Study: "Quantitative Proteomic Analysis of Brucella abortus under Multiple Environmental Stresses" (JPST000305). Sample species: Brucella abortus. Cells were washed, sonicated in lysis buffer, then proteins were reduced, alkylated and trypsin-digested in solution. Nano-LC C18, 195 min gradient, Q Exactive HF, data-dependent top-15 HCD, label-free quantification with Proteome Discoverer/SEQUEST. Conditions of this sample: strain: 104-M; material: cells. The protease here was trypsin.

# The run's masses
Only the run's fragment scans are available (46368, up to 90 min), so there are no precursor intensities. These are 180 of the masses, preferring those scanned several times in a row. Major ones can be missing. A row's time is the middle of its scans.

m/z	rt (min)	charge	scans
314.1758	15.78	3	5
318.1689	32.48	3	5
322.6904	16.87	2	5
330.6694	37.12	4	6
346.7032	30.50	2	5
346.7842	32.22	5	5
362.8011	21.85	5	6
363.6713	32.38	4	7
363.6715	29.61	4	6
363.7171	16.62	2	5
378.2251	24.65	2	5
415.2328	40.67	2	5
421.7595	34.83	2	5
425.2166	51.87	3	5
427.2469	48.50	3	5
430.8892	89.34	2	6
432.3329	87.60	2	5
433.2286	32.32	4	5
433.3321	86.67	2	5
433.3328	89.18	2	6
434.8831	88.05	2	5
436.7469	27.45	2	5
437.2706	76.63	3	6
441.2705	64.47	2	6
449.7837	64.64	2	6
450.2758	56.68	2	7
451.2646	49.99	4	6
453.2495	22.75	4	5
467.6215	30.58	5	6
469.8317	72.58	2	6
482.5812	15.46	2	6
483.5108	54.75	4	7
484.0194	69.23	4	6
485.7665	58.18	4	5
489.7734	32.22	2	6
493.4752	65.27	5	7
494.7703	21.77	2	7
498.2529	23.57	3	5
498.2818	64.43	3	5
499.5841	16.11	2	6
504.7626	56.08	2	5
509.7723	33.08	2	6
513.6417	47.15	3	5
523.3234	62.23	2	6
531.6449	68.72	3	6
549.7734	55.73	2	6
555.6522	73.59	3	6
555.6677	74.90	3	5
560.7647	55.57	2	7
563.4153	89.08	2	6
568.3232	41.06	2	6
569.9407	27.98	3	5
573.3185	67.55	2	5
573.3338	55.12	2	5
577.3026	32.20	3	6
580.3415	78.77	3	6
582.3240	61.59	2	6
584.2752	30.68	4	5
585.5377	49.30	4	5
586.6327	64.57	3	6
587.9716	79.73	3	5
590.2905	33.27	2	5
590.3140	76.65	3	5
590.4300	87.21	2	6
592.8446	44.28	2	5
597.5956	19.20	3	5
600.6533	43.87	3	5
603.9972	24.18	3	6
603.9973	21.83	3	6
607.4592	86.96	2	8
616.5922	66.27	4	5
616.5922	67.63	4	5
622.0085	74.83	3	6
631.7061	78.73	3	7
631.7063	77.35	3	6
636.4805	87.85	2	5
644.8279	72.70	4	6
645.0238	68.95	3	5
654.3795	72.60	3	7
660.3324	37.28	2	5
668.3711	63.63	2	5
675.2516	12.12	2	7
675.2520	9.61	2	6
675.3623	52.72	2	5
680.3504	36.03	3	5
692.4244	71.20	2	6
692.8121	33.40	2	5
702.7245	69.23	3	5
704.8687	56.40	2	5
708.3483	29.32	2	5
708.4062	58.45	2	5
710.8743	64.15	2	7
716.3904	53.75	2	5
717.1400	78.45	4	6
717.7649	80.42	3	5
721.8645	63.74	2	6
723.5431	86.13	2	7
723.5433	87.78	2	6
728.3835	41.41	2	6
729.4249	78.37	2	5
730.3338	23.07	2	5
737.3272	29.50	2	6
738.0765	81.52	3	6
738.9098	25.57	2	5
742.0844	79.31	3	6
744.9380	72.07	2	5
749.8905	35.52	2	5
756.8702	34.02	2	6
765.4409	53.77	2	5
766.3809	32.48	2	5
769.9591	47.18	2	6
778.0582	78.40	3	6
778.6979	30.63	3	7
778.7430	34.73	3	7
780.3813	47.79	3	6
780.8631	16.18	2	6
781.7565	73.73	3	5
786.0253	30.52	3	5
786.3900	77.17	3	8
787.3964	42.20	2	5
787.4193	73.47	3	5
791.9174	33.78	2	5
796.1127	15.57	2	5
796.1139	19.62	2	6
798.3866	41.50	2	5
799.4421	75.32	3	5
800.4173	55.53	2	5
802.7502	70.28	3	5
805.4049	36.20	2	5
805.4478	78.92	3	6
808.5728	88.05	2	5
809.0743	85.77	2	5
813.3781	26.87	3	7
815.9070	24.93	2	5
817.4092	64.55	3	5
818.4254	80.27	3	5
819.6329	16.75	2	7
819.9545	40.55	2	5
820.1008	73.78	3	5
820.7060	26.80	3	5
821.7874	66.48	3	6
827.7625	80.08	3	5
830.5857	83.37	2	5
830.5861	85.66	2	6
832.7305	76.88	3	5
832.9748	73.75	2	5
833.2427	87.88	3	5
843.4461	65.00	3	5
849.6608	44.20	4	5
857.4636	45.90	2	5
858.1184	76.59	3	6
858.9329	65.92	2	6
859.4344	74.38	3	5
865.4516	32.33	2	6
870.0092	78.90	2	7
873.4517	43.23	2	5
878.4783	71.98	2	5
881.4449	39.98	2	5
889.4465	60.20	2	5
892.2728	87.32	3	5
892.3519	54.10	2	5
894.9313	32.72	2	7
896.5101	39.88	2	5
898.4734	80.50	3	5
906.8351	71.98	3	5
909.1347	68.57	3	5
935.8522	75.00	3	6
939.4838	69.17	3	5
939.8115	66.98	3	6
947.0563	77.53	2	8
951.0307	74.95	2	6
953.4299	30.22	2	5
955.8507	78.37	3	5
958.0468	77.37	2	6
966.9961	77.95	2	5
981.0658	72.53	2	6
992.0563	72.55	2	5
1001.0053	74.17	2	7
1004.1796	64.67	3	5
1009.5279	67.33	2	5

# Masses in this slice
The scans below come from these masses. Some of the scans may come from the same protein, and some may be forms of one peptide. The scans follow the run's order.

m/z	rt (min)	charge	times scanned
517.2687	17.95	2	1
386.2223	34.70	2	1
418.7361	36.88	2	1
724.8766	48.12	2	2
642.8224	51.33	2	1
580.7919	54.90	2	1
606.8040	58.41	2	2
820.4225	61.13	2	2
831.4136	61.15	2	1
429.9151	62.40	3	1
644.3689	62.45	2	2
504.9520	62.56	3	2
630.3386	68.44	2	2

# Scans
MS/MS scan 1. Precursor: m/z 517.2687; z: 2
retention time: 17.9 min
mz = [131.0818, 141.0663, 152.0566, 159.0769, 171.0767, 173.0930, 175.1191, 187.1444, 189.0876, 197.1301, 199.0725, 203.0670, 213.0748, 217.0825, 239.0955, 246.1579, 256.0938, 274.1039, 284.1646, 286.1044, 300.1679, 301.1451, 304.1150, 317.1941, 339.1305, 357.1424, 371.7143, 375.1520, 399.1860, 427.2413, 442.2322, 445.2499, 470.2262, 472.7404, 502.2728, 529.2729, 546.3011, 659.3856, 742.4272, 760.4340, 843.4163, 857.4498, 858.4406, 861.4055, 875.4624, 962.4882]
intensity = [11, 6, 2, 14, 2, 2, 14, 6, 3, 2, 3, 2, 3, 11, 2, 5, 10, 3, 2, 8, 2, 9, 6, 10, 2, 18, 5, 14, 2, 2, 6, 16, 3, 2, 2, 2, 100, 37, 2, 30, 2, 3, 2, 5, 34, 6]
Peak labels: y(1) +R (175.1191) | y(2) +A (246.1579) | y(3) +A (317.1941) | y(4) +Q (445.2499) | y(5) +T (546.3011) | y(6) +I (659.3856) | y(7) +T (760.4340) | y(8) +D (875.4624) | y(9) +S (962.4882) | b(2) +AS (159.0769) | b(3) +D (274.1039) | b(4) +T (375.1520) | y(3)-NH3 (300.1679) | y(4)-H2O (427.2413) | y(5)-NH3 (529.2729) | y(7)-H2O (742.4272) | y(7)-H2O 2+ (371.7143) | y(8)-H2O (857.4498) | y(8)-NH3 (858.4406) | y(9)-H2O 2+ (472.7404) | b(2)-H2O (141.0663) | b(3)-H2O (256.0938) | b(4)-H2O (357.1424) | b(5)-H2O (470.2262) | a(2) (131.0818) | int. DT-CO (189.0876) | int. DT-H2O (199.0725) | int. SD (203.0670) | int. DT (217.0825) | int. SDT-H2O (286.1044) | int. SDT (304.1150)
Call: ASDTITQAAR (0.99)
Source protein: Uncharacterized protein (BruAb1_1798, Q57B70)

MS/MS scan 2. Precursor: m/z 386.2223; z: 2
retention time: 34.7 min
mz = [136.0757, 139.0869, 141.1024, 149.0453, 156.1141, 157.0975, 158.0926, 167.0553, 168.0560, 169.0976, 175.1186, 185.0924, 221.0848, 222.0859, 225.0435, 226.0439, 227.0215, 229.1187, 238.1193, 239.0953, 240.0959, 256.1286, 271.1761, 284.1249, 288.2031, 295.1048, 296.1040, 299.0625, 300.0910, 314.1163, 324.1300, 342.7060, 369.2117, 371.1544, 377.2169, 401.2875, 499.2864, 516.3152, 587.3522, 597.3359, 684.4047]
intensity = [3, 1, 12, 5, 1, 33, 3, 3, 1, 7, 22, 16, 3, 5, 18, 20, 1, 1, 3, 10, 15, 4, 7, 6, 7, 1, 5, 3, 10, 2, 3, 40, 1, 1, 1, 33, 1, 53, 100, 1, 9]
Peak labels: y(1) +R (175.1186) | y(2) +L (288.2031) | y(3) +I (401.2875) | y(4) +D (516.3152) | y(5) +A (587.3522) | y(6) +P (684.4047) | y(6) 2+ (342.7060) | b(2) +SP (185.0924) | b(3) +A (256.1286) | b(4) +D (371.1544) | y(1)-NH3 (158.0926) | y(2)-NH3 (271.1761) | y(4)-NH3 (499.2864) | b(3)-H2O (238.1193) | a(2) (157.0975) | precursor-H2O 2+ (377.2169) | int. PA-CO (141.1024) | int. PA (169.0976) | int. DI (229.1187) | int. PAD (284.1249)
Call: SPADILR (0.99)
Source protein: Uncharacterized protein (BruAb1_1798, Q57B70)

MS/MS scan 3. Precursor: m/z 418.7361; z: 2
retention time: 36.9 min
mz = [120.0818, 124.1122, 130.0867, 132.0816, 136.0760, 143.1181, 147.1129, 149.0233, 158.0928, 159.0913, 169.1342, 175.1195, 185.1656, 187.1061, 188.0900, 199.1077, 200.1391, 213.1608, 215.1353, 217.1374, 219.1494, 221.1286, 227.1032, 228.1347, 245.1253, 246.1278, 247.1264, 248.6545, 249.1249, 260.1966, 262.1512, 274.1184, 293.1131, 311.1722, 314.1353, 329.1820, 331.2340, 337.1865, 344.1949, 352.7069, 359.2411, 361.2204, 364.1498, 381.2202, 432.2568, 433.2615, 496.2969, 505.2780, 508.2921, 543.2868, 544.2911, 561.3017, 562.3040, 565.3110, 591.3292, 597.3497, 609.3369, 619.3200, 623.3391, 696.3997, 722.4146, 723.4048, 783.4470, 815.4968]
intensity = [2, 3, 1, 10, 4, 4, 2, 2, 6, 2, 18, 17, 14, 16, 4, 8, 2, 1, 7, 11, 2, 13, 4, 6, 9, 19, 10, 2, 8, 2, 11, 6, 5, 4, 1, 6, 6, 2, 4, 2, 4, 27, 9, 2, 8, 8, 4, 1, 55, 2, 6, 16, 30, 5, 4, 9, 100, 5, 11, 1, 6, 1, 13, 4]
Peak labels: y(1) +R (175.1195) | y(2) +S (262.1512) | y(3) +V (361.2204) | y(4) +F (508.2921) | y(5) +T (609.3369) | y(6) +I (722.4146) | b(3) +GGI (228.1347) | b(4) +T (329.1820) | y(1)-NH3 (158.0928) | y(2)-NH3 (245.1253) | y(3)-NH3 (344.1949) | y(5)-H2O (591.3292) | y(6)-H2O 2+ (352.7069) | y(7)-H2O 2+ (381.2202) | b(4)-H2O (311.1722) | a(3) (200.1391) | int. VS (187.1061) | int. TF-CO (221.1286) | int. TF (249.1249) | F immonium (120.0818)
Call: GGITFVSR (0.99)
Source protein: Uncharacterized protein (BruAb1_1798, Q57B70)
Likely also present: IMPESVTHLAR, 3+, precursor 418.56. Ions: y(3) (359.2411) | y(4) (496.2969) | y(5) (597.3497) | y(7) (783.4470)

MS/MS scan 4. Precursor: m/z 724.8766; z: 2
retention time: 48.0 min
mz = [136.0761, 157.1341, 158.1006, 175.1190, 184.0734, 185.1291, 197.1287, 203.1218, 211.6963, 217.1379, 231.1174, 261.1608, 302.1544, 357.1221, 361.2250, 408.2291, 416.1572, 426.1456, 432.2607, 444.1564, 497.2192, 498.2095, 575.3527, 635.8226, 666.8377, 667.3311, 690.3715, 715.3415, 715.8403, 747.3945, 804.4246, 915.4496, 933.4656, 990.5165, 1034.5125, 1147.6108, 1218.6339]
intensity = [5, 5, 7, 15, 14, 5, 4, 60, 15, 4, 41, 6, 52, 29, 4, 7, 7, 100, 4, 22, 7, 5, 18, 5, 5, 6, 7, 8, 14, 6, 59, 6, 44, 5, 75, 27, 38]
Peak labels: y(1) +R (175.1190) | y(3) +VS (361.2250) | y(5) +LT (575.3527) | y(6) +D (690.3715) | y(7) +G (747.3945) | y(8) +G (804.4246) | y(9) +E (933.4656) | y(10) +T (1034.5125) | y(11) +L (1147.6108) | y(12) +A (1218.6339) | b(2) +MV (231.1174) | b(3) +A (302.1544) | y(9)-H2O (915.4496) | a(2) (203.1218) | int. AL-CO (157.1341) | int. AL (185.1291)
Call: MVALTEGGDLTVSR (0.99)
Source protein: Uncharacterized protein (BruAb1_1798, Q57B70)

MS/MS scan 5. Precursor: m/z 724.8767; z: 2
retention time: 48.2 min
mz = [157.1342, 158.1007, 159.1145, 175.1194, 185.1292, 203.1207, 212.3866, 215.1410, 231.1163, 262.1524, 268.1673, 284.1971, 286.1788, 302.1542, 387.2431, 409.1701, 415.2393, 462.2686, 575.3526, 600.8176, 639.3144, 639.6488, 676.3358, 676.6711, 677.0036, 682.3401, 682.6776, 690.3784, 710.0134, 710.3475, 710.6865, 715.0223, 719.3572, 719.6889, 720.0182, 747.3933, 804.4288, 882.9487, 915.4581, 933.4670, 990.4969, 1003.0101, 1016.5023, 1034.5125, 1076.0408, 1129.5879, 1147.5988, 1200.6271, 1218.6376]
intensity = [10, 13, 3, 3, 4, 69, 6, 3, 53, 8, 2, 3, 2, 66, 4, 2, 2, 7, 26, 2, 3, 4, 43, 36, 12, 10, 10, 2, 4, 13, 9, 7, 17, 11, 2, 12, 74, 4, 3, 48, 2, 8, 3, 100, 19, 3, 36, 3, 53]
Same precursor as scan 4 and at about the same time. Shared peaks include that scan's y(1), y(5), y(6), y(8), y(9), y(10), y(11) and y(12).
Peak labels: y(1) +R (175.1194) | y(2) +S (262.1524) | y(4) +TV (462.2686) | y(5) +L (575.3526) | y(6) +D (690.3784) | y(8) +GG (804.4288) | y(9) +E (933.4670) | y(10) +T (1034.5125) | y(11) +L (1147.5988) | y(12) +A (1218.6376) | b(2) +MV (231.1163) | b(3) +A (302.1542) | b(4) +L (415.2393) | y(9)-H2O (915.4581) | y(10)-H2O (1016.5023) | y(11)-H2O (1129.5879) | y(12)-H2O (1200.6271) | y(12)-H2O 2+ (600.8176) | a(2) (203.1207) | a(4) (387.2431) | int. AL-CO (157.1342) | int. AL (185.1292) | int. LT (215.1410) | int. ALT-H2O (268.1673) | int. VAL (284.1971) | int. ALT (286.1788)
Call: MVALTEGGDLTVSR (0.99)
Source protein: Uncharacterized protein (BruAb1_1798, Q57B70)

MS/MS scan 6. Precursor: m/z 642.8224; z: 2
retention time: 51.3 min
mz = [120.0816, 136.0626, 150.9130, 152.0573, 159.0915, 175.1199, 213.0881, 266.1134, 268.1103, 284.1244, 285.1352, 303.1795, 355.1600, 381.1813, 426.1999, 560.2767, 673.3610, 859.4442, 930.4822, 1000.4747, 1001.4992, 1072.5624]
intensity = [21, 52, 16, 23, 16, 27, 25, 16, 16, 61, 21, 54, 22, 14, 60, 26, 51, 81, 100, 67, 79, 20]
Peak labels: y(1) +R (175.1199) | y(3) +GA (303.1795) | y(6) +AAD (560.2767) | y(7) +L (673.3610) | y(8) +W (859.4442) | y(9) +A (930.4822) | y(10) +A (1001.4992) | y(11) +A (1072.5624) | b(2) +DP (213.0881) | b(3) +A (284.1244) | b(4) +A (355.1600) | b(5) +A (426.1999) | b(3)-H2O (266.1134) | W immonium (159.0915)
Call: DPAAAWLAADGAR (0.99)
Source protein: Uncharacterized protein (BruAb1_1798, Q57B70)

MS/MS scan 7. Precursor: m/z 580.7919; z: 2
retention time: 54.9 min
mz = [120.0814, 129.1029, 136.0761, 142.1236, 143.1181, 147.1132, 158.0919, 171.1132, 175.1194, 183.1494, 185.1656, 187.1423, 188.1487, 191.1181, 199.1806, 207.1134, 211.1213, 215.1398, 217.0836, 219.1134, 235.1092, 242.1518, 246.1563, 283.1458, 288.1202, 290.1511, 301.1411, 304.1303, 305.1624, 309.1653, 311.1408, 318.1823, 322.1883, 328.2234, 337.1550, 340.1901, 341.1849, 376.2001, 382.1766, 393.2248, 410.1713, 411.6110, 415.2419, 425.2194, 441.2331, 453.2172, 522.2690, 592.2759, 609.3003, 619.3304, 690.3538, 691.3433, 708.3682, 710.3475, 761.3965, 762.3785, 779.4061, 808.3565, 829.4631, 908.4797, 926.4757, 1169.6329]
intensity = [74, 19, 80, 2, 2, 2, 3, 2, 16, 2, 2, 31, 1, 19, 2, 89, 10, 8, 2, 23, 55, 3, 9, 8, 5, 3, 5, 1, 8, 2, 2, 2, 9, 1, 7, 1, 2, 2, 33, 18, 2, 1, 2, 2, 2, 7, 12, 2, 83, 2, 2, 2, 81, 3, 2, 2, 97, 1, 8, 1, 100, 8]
Peak labels: y(1) +R (175.1194) | y(2) +F (322.1883) | y(3) +A (393.2248) | y(4) +E (522.2690) | y(5) +S (609.3003) | y(6) +V (708.3682) | y(7) +A (779.4061) | y(8) +F (926.4757) | b(2) +AY (235.1092) | b(3) +F (382.1766) | b(4) +A (453.2172) | y(1)-NH3 (158.0919) | y(2)-NH3 (305.1624) | y(3)-NH3 (376.2001) | y(5)-NH3 (592.2759) | y(6)-H2O (690.3538) | y(6)-NH3 (691.3433) | y(7)-H2O (761.3965) | y(7)-NH3 (762.3785) | a(2) (207.1134) | a(4) (425.2194) | int. AV-CO (143.1181) | int. AV (171.1132) | int. FA-CO (191.1181) | int. SE (217.0836) | int. FA (219.1134) | int. YF-CO (283.1458) | int. SEA (288.1202) | int. YF (311.1408) | int. FAV (318.1823) | F immonium (120.0814) | Y immonium (136.0761)
Call: AYFAVSEAFR (0.99)
Source protein: Uncharacterized protein (BruAb1_1798, Q57B70)

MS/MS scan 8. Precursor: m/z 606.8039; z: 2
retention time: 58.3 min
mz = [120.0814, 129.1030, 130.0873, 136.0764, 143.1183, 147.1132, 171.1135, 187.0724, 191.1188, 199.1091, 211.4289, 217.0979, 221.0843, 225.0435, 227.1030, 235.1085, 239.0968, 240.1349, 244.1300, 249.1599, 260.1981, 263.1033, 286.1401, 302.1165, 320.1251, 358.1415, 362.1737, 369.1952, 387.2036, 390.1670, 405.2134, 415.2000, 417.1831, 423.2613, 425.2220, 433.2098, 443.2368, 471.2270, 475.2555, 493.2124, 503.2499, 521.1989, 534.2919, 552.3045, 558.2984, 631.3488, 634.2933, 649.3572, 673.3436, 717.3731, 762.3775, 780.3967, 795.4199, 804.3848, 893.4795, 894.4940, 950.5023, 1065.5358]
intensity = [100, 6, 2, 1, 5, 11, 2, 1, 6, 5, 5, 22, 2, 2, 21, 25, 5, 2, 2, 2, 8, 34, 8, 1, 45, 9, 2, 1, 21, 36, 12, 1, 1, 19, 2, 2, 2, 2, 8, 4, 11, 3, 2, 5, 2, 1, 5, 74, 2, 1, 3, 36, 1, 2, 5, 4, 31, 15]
Peak labels: y(1) +K (147.1132) | y(2) +L (260.1981) | y(3) +Y (423.2613) | y(4) +E (552.3045) | y(5) +P (649.3572) | y(6) +M (780.3967) | y(7) +L (893.4795) | y(8) +G (950.5023) | y(9) +D (1065.5358) | b(2) +FD (263.1033) | b(3) +G (320.1251) | b(4) +L (433.2098) | y(1)-H2O (129.1030) | y(1)-NH3 (130.0873) | y(4)-H2O (534.2919) | y(5)-H2O (631.3488) | b(3)-H2O (302.1165) | b(4)-H2O (415.2000) | a(2) (235.1085) | a(4) (405.2134) | int. GL-CO (143.1183) | int. GL (171.1135) | int. PE-CO (199.1091) | int. PE (227.1030) | int. DGL (286.1401) | int. MPE (358.1415) | int. PEY (390.1670) | int. DGLM (417.1831) | int. LMPE (471.2270) | int. PEYL (503.2499) | F immonium (120.0814) | Y immonium (136.0764)
Call: FDGLMPEYLK (0.99)
Source protein: Uncharacterized protein (BruAb1_1798, Q57B70)

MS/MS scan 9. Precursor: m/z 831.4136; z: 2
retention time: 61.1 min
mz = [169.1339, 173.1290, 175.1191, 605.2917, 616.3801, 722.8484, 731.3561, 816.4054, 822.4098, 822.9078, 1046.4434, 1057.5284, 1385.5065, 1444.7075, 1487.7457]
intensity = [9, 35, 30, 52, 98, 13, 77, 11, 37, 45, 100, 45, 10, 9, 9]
Peak labels: y(1) +R (175.1191) | y(6) (616.3801) | y(9) +YYD (1057.5284) | y(13) 2+ (731.3561) | b(6) (605.2917) | b(9) +YYD (1046.4434) | y(13)-NH3 2+ (722.8484) | a(2) (173.1290) | precursor-H2O 2+ (822.4098) | precursor-NH3 2+ (822.9078)
Call: SIPVADYYDGLALSR with a sodium ion in place of a proton (+21.982 Da) (unlocalised) (0.40)
Source protein: Uncharacterized protein (BruAb1_1798, Q57B70), if the peptide is right

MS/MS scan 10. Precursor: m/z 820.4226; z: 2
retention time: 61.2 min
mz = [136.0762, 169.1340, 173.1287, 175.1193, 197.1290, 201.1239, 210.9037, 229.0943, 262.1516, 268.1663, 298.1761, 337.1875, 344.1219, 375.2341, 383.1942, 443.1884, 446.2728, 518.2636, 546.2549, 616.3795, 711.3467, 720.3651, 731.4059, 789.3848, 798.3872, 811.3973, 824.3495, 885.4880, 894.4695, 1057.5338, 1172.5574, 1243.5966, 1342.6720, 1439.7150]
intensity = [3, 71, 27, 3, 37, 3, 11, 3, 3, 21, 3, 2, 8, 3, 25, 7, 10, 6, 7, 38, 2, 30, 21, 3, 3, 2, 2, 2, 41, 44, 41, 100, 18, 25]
Peak labels: y(1) +R (175.1193) | y(2) +S (262.1516) | y(3) +L (375.2341) | y(4) +A (446.2728) | y(6) +GL (616.3795) | y(7) +D (731.4059) | y(8) +Y (894.4695) | y(9) +Y (1057.5338) | y(10) +D (1172.5574) | y(11) +A (1243.5966) | y(12) +V (1342.6720) | y(13) +P (1439.7150) | y(13) 2+ (720.3651) | b(2) +SI (201.1239) | b(3) +P (298.1761) | a(2) (173.1287) | int. PV-CO (169.1340) | int. PV (197.1290) | int. PVA (268.1663) | int. PVAD (383.1942) | int. PVADY (546.2549) | Y immonium (136.0762)
Call: SIPVADYYDGLALSR (0.99)
Source protein: Uncharacterized protein (BruAb1_1798, Q57B70)

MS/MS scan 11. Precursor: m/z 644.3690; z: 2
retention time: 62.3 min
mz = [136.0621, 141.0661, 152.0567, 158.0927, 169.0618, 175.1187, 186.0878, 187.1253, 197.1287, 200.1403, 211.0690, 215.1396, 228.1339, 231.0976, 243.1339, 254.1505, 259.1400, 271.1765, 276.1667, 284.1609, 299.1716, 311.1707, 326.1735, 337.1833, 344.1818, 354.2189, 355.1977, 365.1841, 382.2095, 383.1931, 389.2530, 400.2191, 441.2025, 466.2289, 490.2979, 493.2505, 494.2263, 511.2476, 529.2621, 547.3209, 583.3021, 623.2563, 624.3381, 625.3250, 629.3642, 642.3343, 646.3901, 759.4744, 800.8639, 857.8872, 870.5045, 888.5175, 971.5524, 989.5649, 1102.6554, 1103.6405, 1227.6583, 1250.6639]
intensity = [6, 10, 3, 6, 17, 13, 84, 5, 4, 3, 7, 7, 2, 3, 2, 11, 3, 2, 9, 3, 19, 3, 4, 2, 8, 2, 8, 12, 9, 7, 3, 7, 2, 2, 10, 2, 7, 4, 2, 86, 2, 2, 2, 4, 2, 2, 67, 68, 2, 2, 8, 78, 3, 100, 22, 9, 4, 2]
Peak labels: y(1) +R (175.1187) | y(2) +T (276.1667) | y(3) +I (389.2530) | y(4) +T (490.2979) | y(5) +G (547.3209) | y(6) +V (646.3901) | y(7) +L (759.4744) | y(8) +E (888.5175) | y(9) +T (989.5649) | y(10) +L (1102.6554) | b(2) +AN (186.0878) | b(3) +L (299.1716) | b(4) +T (400.2191) | b(5) +E (529.2621) | y(2)-NH3 (259.1400) | y(6)-NH3 (629.3642) | y(8)-H2O (870.5045) | y(9)-H2O (971.5524) | b(2)-NH3 (169.0618) | b(4)-H2O (382.2095) | b(4)-NH3 (383.1931) | b(5)-H2O (511.2476) | b(6)-H2O (624.3381) | b(6)-NH3 (625.3250) | a(2) (158.0927) | a(3) (271.1765) | int. LT-H2O (197.1287) | int. NL-CO (200.1403) | int. LT (215.1396) | int. NL (228.1339) | int. TE (231.0976) | int. EL (243.1339) | int. LTE-H2O (326.1735) | int. LTE (344.1818)
Call: ANLTELVGTITR (0.99)
Source protein: Uncharacterized protein (BruAb1_1798, Q57B70)

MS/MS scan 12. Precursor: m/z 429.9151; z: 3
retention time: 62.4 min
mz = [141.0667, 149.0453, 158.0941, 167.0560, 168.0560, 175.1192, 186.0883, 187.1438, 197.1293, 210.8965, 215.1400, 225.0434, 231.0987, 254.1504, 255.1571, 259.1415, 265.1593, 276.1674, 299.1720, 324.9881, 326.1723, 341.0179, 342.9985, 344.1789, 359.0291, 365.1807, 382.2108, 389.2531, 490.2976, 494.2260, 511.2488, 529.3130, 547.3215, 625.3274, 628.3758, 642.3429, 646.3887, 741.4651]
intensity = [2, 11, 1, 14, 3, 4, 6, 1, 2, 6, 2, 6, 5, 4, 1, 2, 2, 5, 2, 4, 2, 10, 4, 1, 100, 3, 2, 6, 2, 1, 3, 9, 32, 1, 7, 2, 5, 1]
The same neutral mass as scan 11, in a different charge state and at about the same time. The peaks in common include scan 11's b(2), b(3), y(1), y(2), y(3), y(4), y(5) and y(6).
Peak labels: y(1) +R (175.1192) | y(2) +T (276.1674) | y(3) +I (389.2531) | y(4) +T (490.2976) | y(5) +G (547.3215) | y(6) +V (646.3887) | b(2) +AN (186.0883) | b(3) +L (299.1720) | b(6) +TEL (642.3429) | y(2)-NH3 (259.1415) | y(5)-H2O (529.3130) | y(5)-H2O 2+ (265.1593) | y(6)-H2O (628.3758) | y(7)-H2O (741.4651) | b(4)-H2O (382.2108) | b(5)-H2O (511.2488) | a(2) (158.0941)
Call: ANLTELVGTITR (0.99)
Source protein: Uncharacterized protein (BruAb1_1798, Q57B70)

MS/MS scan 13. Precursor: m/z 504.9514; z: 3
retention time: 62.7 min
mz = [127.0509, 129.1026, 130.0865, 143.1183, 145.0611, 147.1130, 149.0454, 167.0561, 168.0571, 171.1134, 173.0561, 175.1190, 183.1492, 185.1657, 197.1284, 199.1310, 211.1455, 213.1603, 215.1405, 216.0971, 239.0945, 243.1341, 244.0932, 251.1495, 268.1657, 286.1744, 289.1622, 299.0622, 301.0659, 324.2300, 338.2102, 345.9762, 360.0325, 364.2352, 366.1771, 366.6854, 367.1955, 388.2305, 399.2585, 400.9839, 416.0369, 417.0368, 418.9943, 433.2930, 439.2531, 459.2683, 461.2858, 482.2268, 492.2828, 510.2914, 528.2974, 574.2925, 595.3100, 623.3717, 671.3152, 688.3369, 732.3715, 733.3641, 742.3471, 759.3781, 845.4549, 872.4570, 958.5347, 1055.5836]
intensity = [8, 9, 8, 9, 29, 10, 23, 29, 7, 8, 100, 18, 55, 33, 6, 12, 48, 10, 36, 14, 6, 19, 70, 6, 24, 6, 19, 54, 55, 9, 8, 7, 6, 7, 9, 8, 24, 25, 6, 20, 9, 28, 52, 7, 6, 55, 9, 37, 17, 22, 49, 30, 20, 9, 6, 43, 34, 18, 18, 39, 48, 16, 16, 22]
Peak labels: y(1) +R (175.1190) | y(2) +N (289.1622) | y(3) +V (388.2305) | y(4) +A (459.2683) | y(5) +D (574.2925) | y(6) +N (688.3369) | y(7) +A (759.3781) | y(8) +L (872.4570) | b(2) +EI (243.1341) | b(5) +IAT (528.2974) | y(6)-NH3 (671.3152) | y(7)-NH3 (742.3471) | b(3)-H2O (338.2102) | b(5)-H2O (510.2914) | b(6)-H2O (623.3717) | a(2) (215.1405) | int. IAT-H2O (268.1657) | int. IAT (286.1744) | int. IIAT (399.2585)
Call: EIIATLLANDAVNR (0.99)
Source protein: Uncharacterized protein (BruAb1_1798, Q57B70)

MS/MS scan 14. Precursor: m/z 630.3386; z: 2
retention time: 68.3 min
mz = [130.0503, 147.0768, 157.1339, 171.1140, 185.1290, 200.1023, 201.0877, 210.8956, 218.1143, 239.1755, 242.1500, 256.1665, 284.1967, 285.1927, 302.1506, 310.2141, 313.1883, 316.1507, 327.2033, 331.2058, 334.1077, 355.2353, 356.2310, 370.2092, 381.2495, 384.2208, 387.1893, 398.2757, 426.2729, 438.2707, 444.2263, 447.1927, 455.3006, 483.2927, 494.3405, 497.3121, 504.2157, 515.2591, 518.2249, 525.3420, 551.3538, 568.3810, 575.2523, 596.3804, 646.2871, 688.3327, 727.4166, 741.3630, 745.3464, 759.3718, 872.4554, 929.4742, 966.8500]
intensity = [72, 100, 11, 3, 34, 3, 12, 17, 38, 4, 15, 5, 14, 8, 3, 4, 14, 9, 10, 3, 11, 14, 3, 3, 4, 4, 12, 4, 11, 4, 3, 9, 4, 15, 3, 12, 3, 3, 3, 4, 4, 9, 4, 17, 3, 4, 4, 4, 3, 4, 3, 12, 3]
Peak labels: y(1) +Q (147.0768) | y(2) +A (218.1143) | b(2) +LA (185.1290) | b(3) +V (284.1967) | b(4) +A (355.2353) | b(5) +A (426.2729) | b(6) +G (483.2927) | b(7) +L (596.3804) | b(8) +M (727.4166) | b(10) +SD (929.4742) | y(1)-NH3 (130.0503) | y(2)-H2O (200.1023) | y(2)-NH3 (201.0877) | y(3)-H2O (313.1883) | y(6)-H2O (646.2871) | y(7)-H2O (759.3718) | a(2) (157.1339) | a(5) (398.2757) | a(6) (455.3006) | a(7) (568.3810) | int. AV (171.1140) | int. AVA (242.1500) | int. SDL (316.1507) | int. MSD (334.1077) | int. SDLA (387.1893) | int. LMSD (447.1927)
Call: LAVAAGLMSDLAQ (0.99)
Source protein: Uncharacterized protein (BruAb1_1798, Q57B70)

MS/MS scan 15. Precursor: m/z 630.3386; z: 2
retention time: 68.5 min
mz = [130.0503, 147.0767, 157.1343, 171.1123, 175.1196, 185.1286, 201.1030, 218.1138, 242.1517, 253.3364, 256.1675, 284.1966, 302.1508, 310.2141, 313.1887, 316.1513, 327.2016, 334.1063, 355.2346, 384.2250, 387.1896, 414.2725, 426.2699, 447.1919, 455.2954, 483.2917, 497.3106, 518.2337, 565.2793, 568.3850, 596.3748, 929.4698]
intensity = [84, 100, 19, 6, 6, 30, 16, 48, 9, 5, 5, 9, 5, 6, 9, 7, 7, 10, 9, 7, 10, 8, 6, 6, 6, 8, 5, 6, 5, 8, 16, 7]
Same precursor as scan 14 and at about the same time. The peaks in common include that scan's b(3), b(4), b(5), b(6), b(7), b(10), y(1) and y(2).
Peak labels: y(1) +Q (147.0767) | y(2) +A (218.1138) | b(2) +LA (185.1286) | b(3) +V (284.1966) | b(4) +A (355.2346) | b(5) +A (426.2699) | b(6) +G (483.2917) | b(7) +L (596.3748) | b(10) +MSD (929.4698) | y(1)-NH3 (130.0503) | y(3)-H2O (313.1887) | a(2) (157.1343) | a(6) (455.2954) | a(7) (568.3850) | int. AV (171.1123) | int. AVA (242.1517) | int. GLM (302.1508) | int. SDL (316.1513) | int. MSD (334.1063) | int. SDLA (387.1896) | int. LMSD (447.1919)
Call: LAVAAGLMSDLAQ (0.99)
Source protein: Uncharacterized protein (BruAb1_1798, Q57B70)

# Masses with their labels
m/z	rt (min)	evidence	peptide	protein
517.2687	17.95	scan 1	ASDTITQAAR	Uncharacterized protein (Q57B70)
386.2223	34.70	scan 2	SPADILR	Uncharacterized protein (Q57B70)
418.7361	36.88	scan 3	GGITFVSR	Uncharacterized protein (Q57B70)
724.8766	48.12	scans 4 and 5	MVALTEGGDLTVSR	Uncharacterized protein (Q57B70)
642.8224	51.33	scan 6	DPAAAWLAADGAR	Uncharacterized protein (Q57B70)
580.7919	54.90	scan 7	AYFAVSEAFR	Uncharacterized protein (Q57B70)
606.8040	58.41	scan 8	FDGLMPEYLK	Uncharacterized protein (Q57B70)
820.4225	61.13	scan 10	SIPVADYYDGLALSR	Uncharacterized protein (Q57B70)
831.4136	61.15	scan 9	SIPVADYYDGLALSR and a sodium ion in place of a proton (+21.982 Da), position not fixed by the fragments (only a guess)	Uncharacterized protein (Q57B70), if the peptide is right
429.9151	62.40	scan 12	ANLTELVGTITR	Uncharacterized protein (Q57B70)
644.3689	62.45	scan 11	ANLTELVGTITR	Uncharacterized protein (Q57B70)
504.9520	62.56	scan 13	EIIATLLANDAVNR	Uncharacterized protein (Q57B70)
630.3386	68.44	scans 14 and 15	LAVAAGLMSDLAQ	Uncharacterized protein (Q57B70)

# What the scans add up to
- Scans 1, 2, 3, 4, 5, 6, 7, 8, 10, 11, 12, 13, 14 and 15: 11 peptides of Uncharacterized protein (BruAb1_1798, Q57B70). These scans cover residues 1324-1345, 1353-1359, 1415-1426, 1435-1444, 1496-1505, 1515-1539, 1554-1566 and 1574-1600 of its 1600 residues. Scan 9 may belong here too.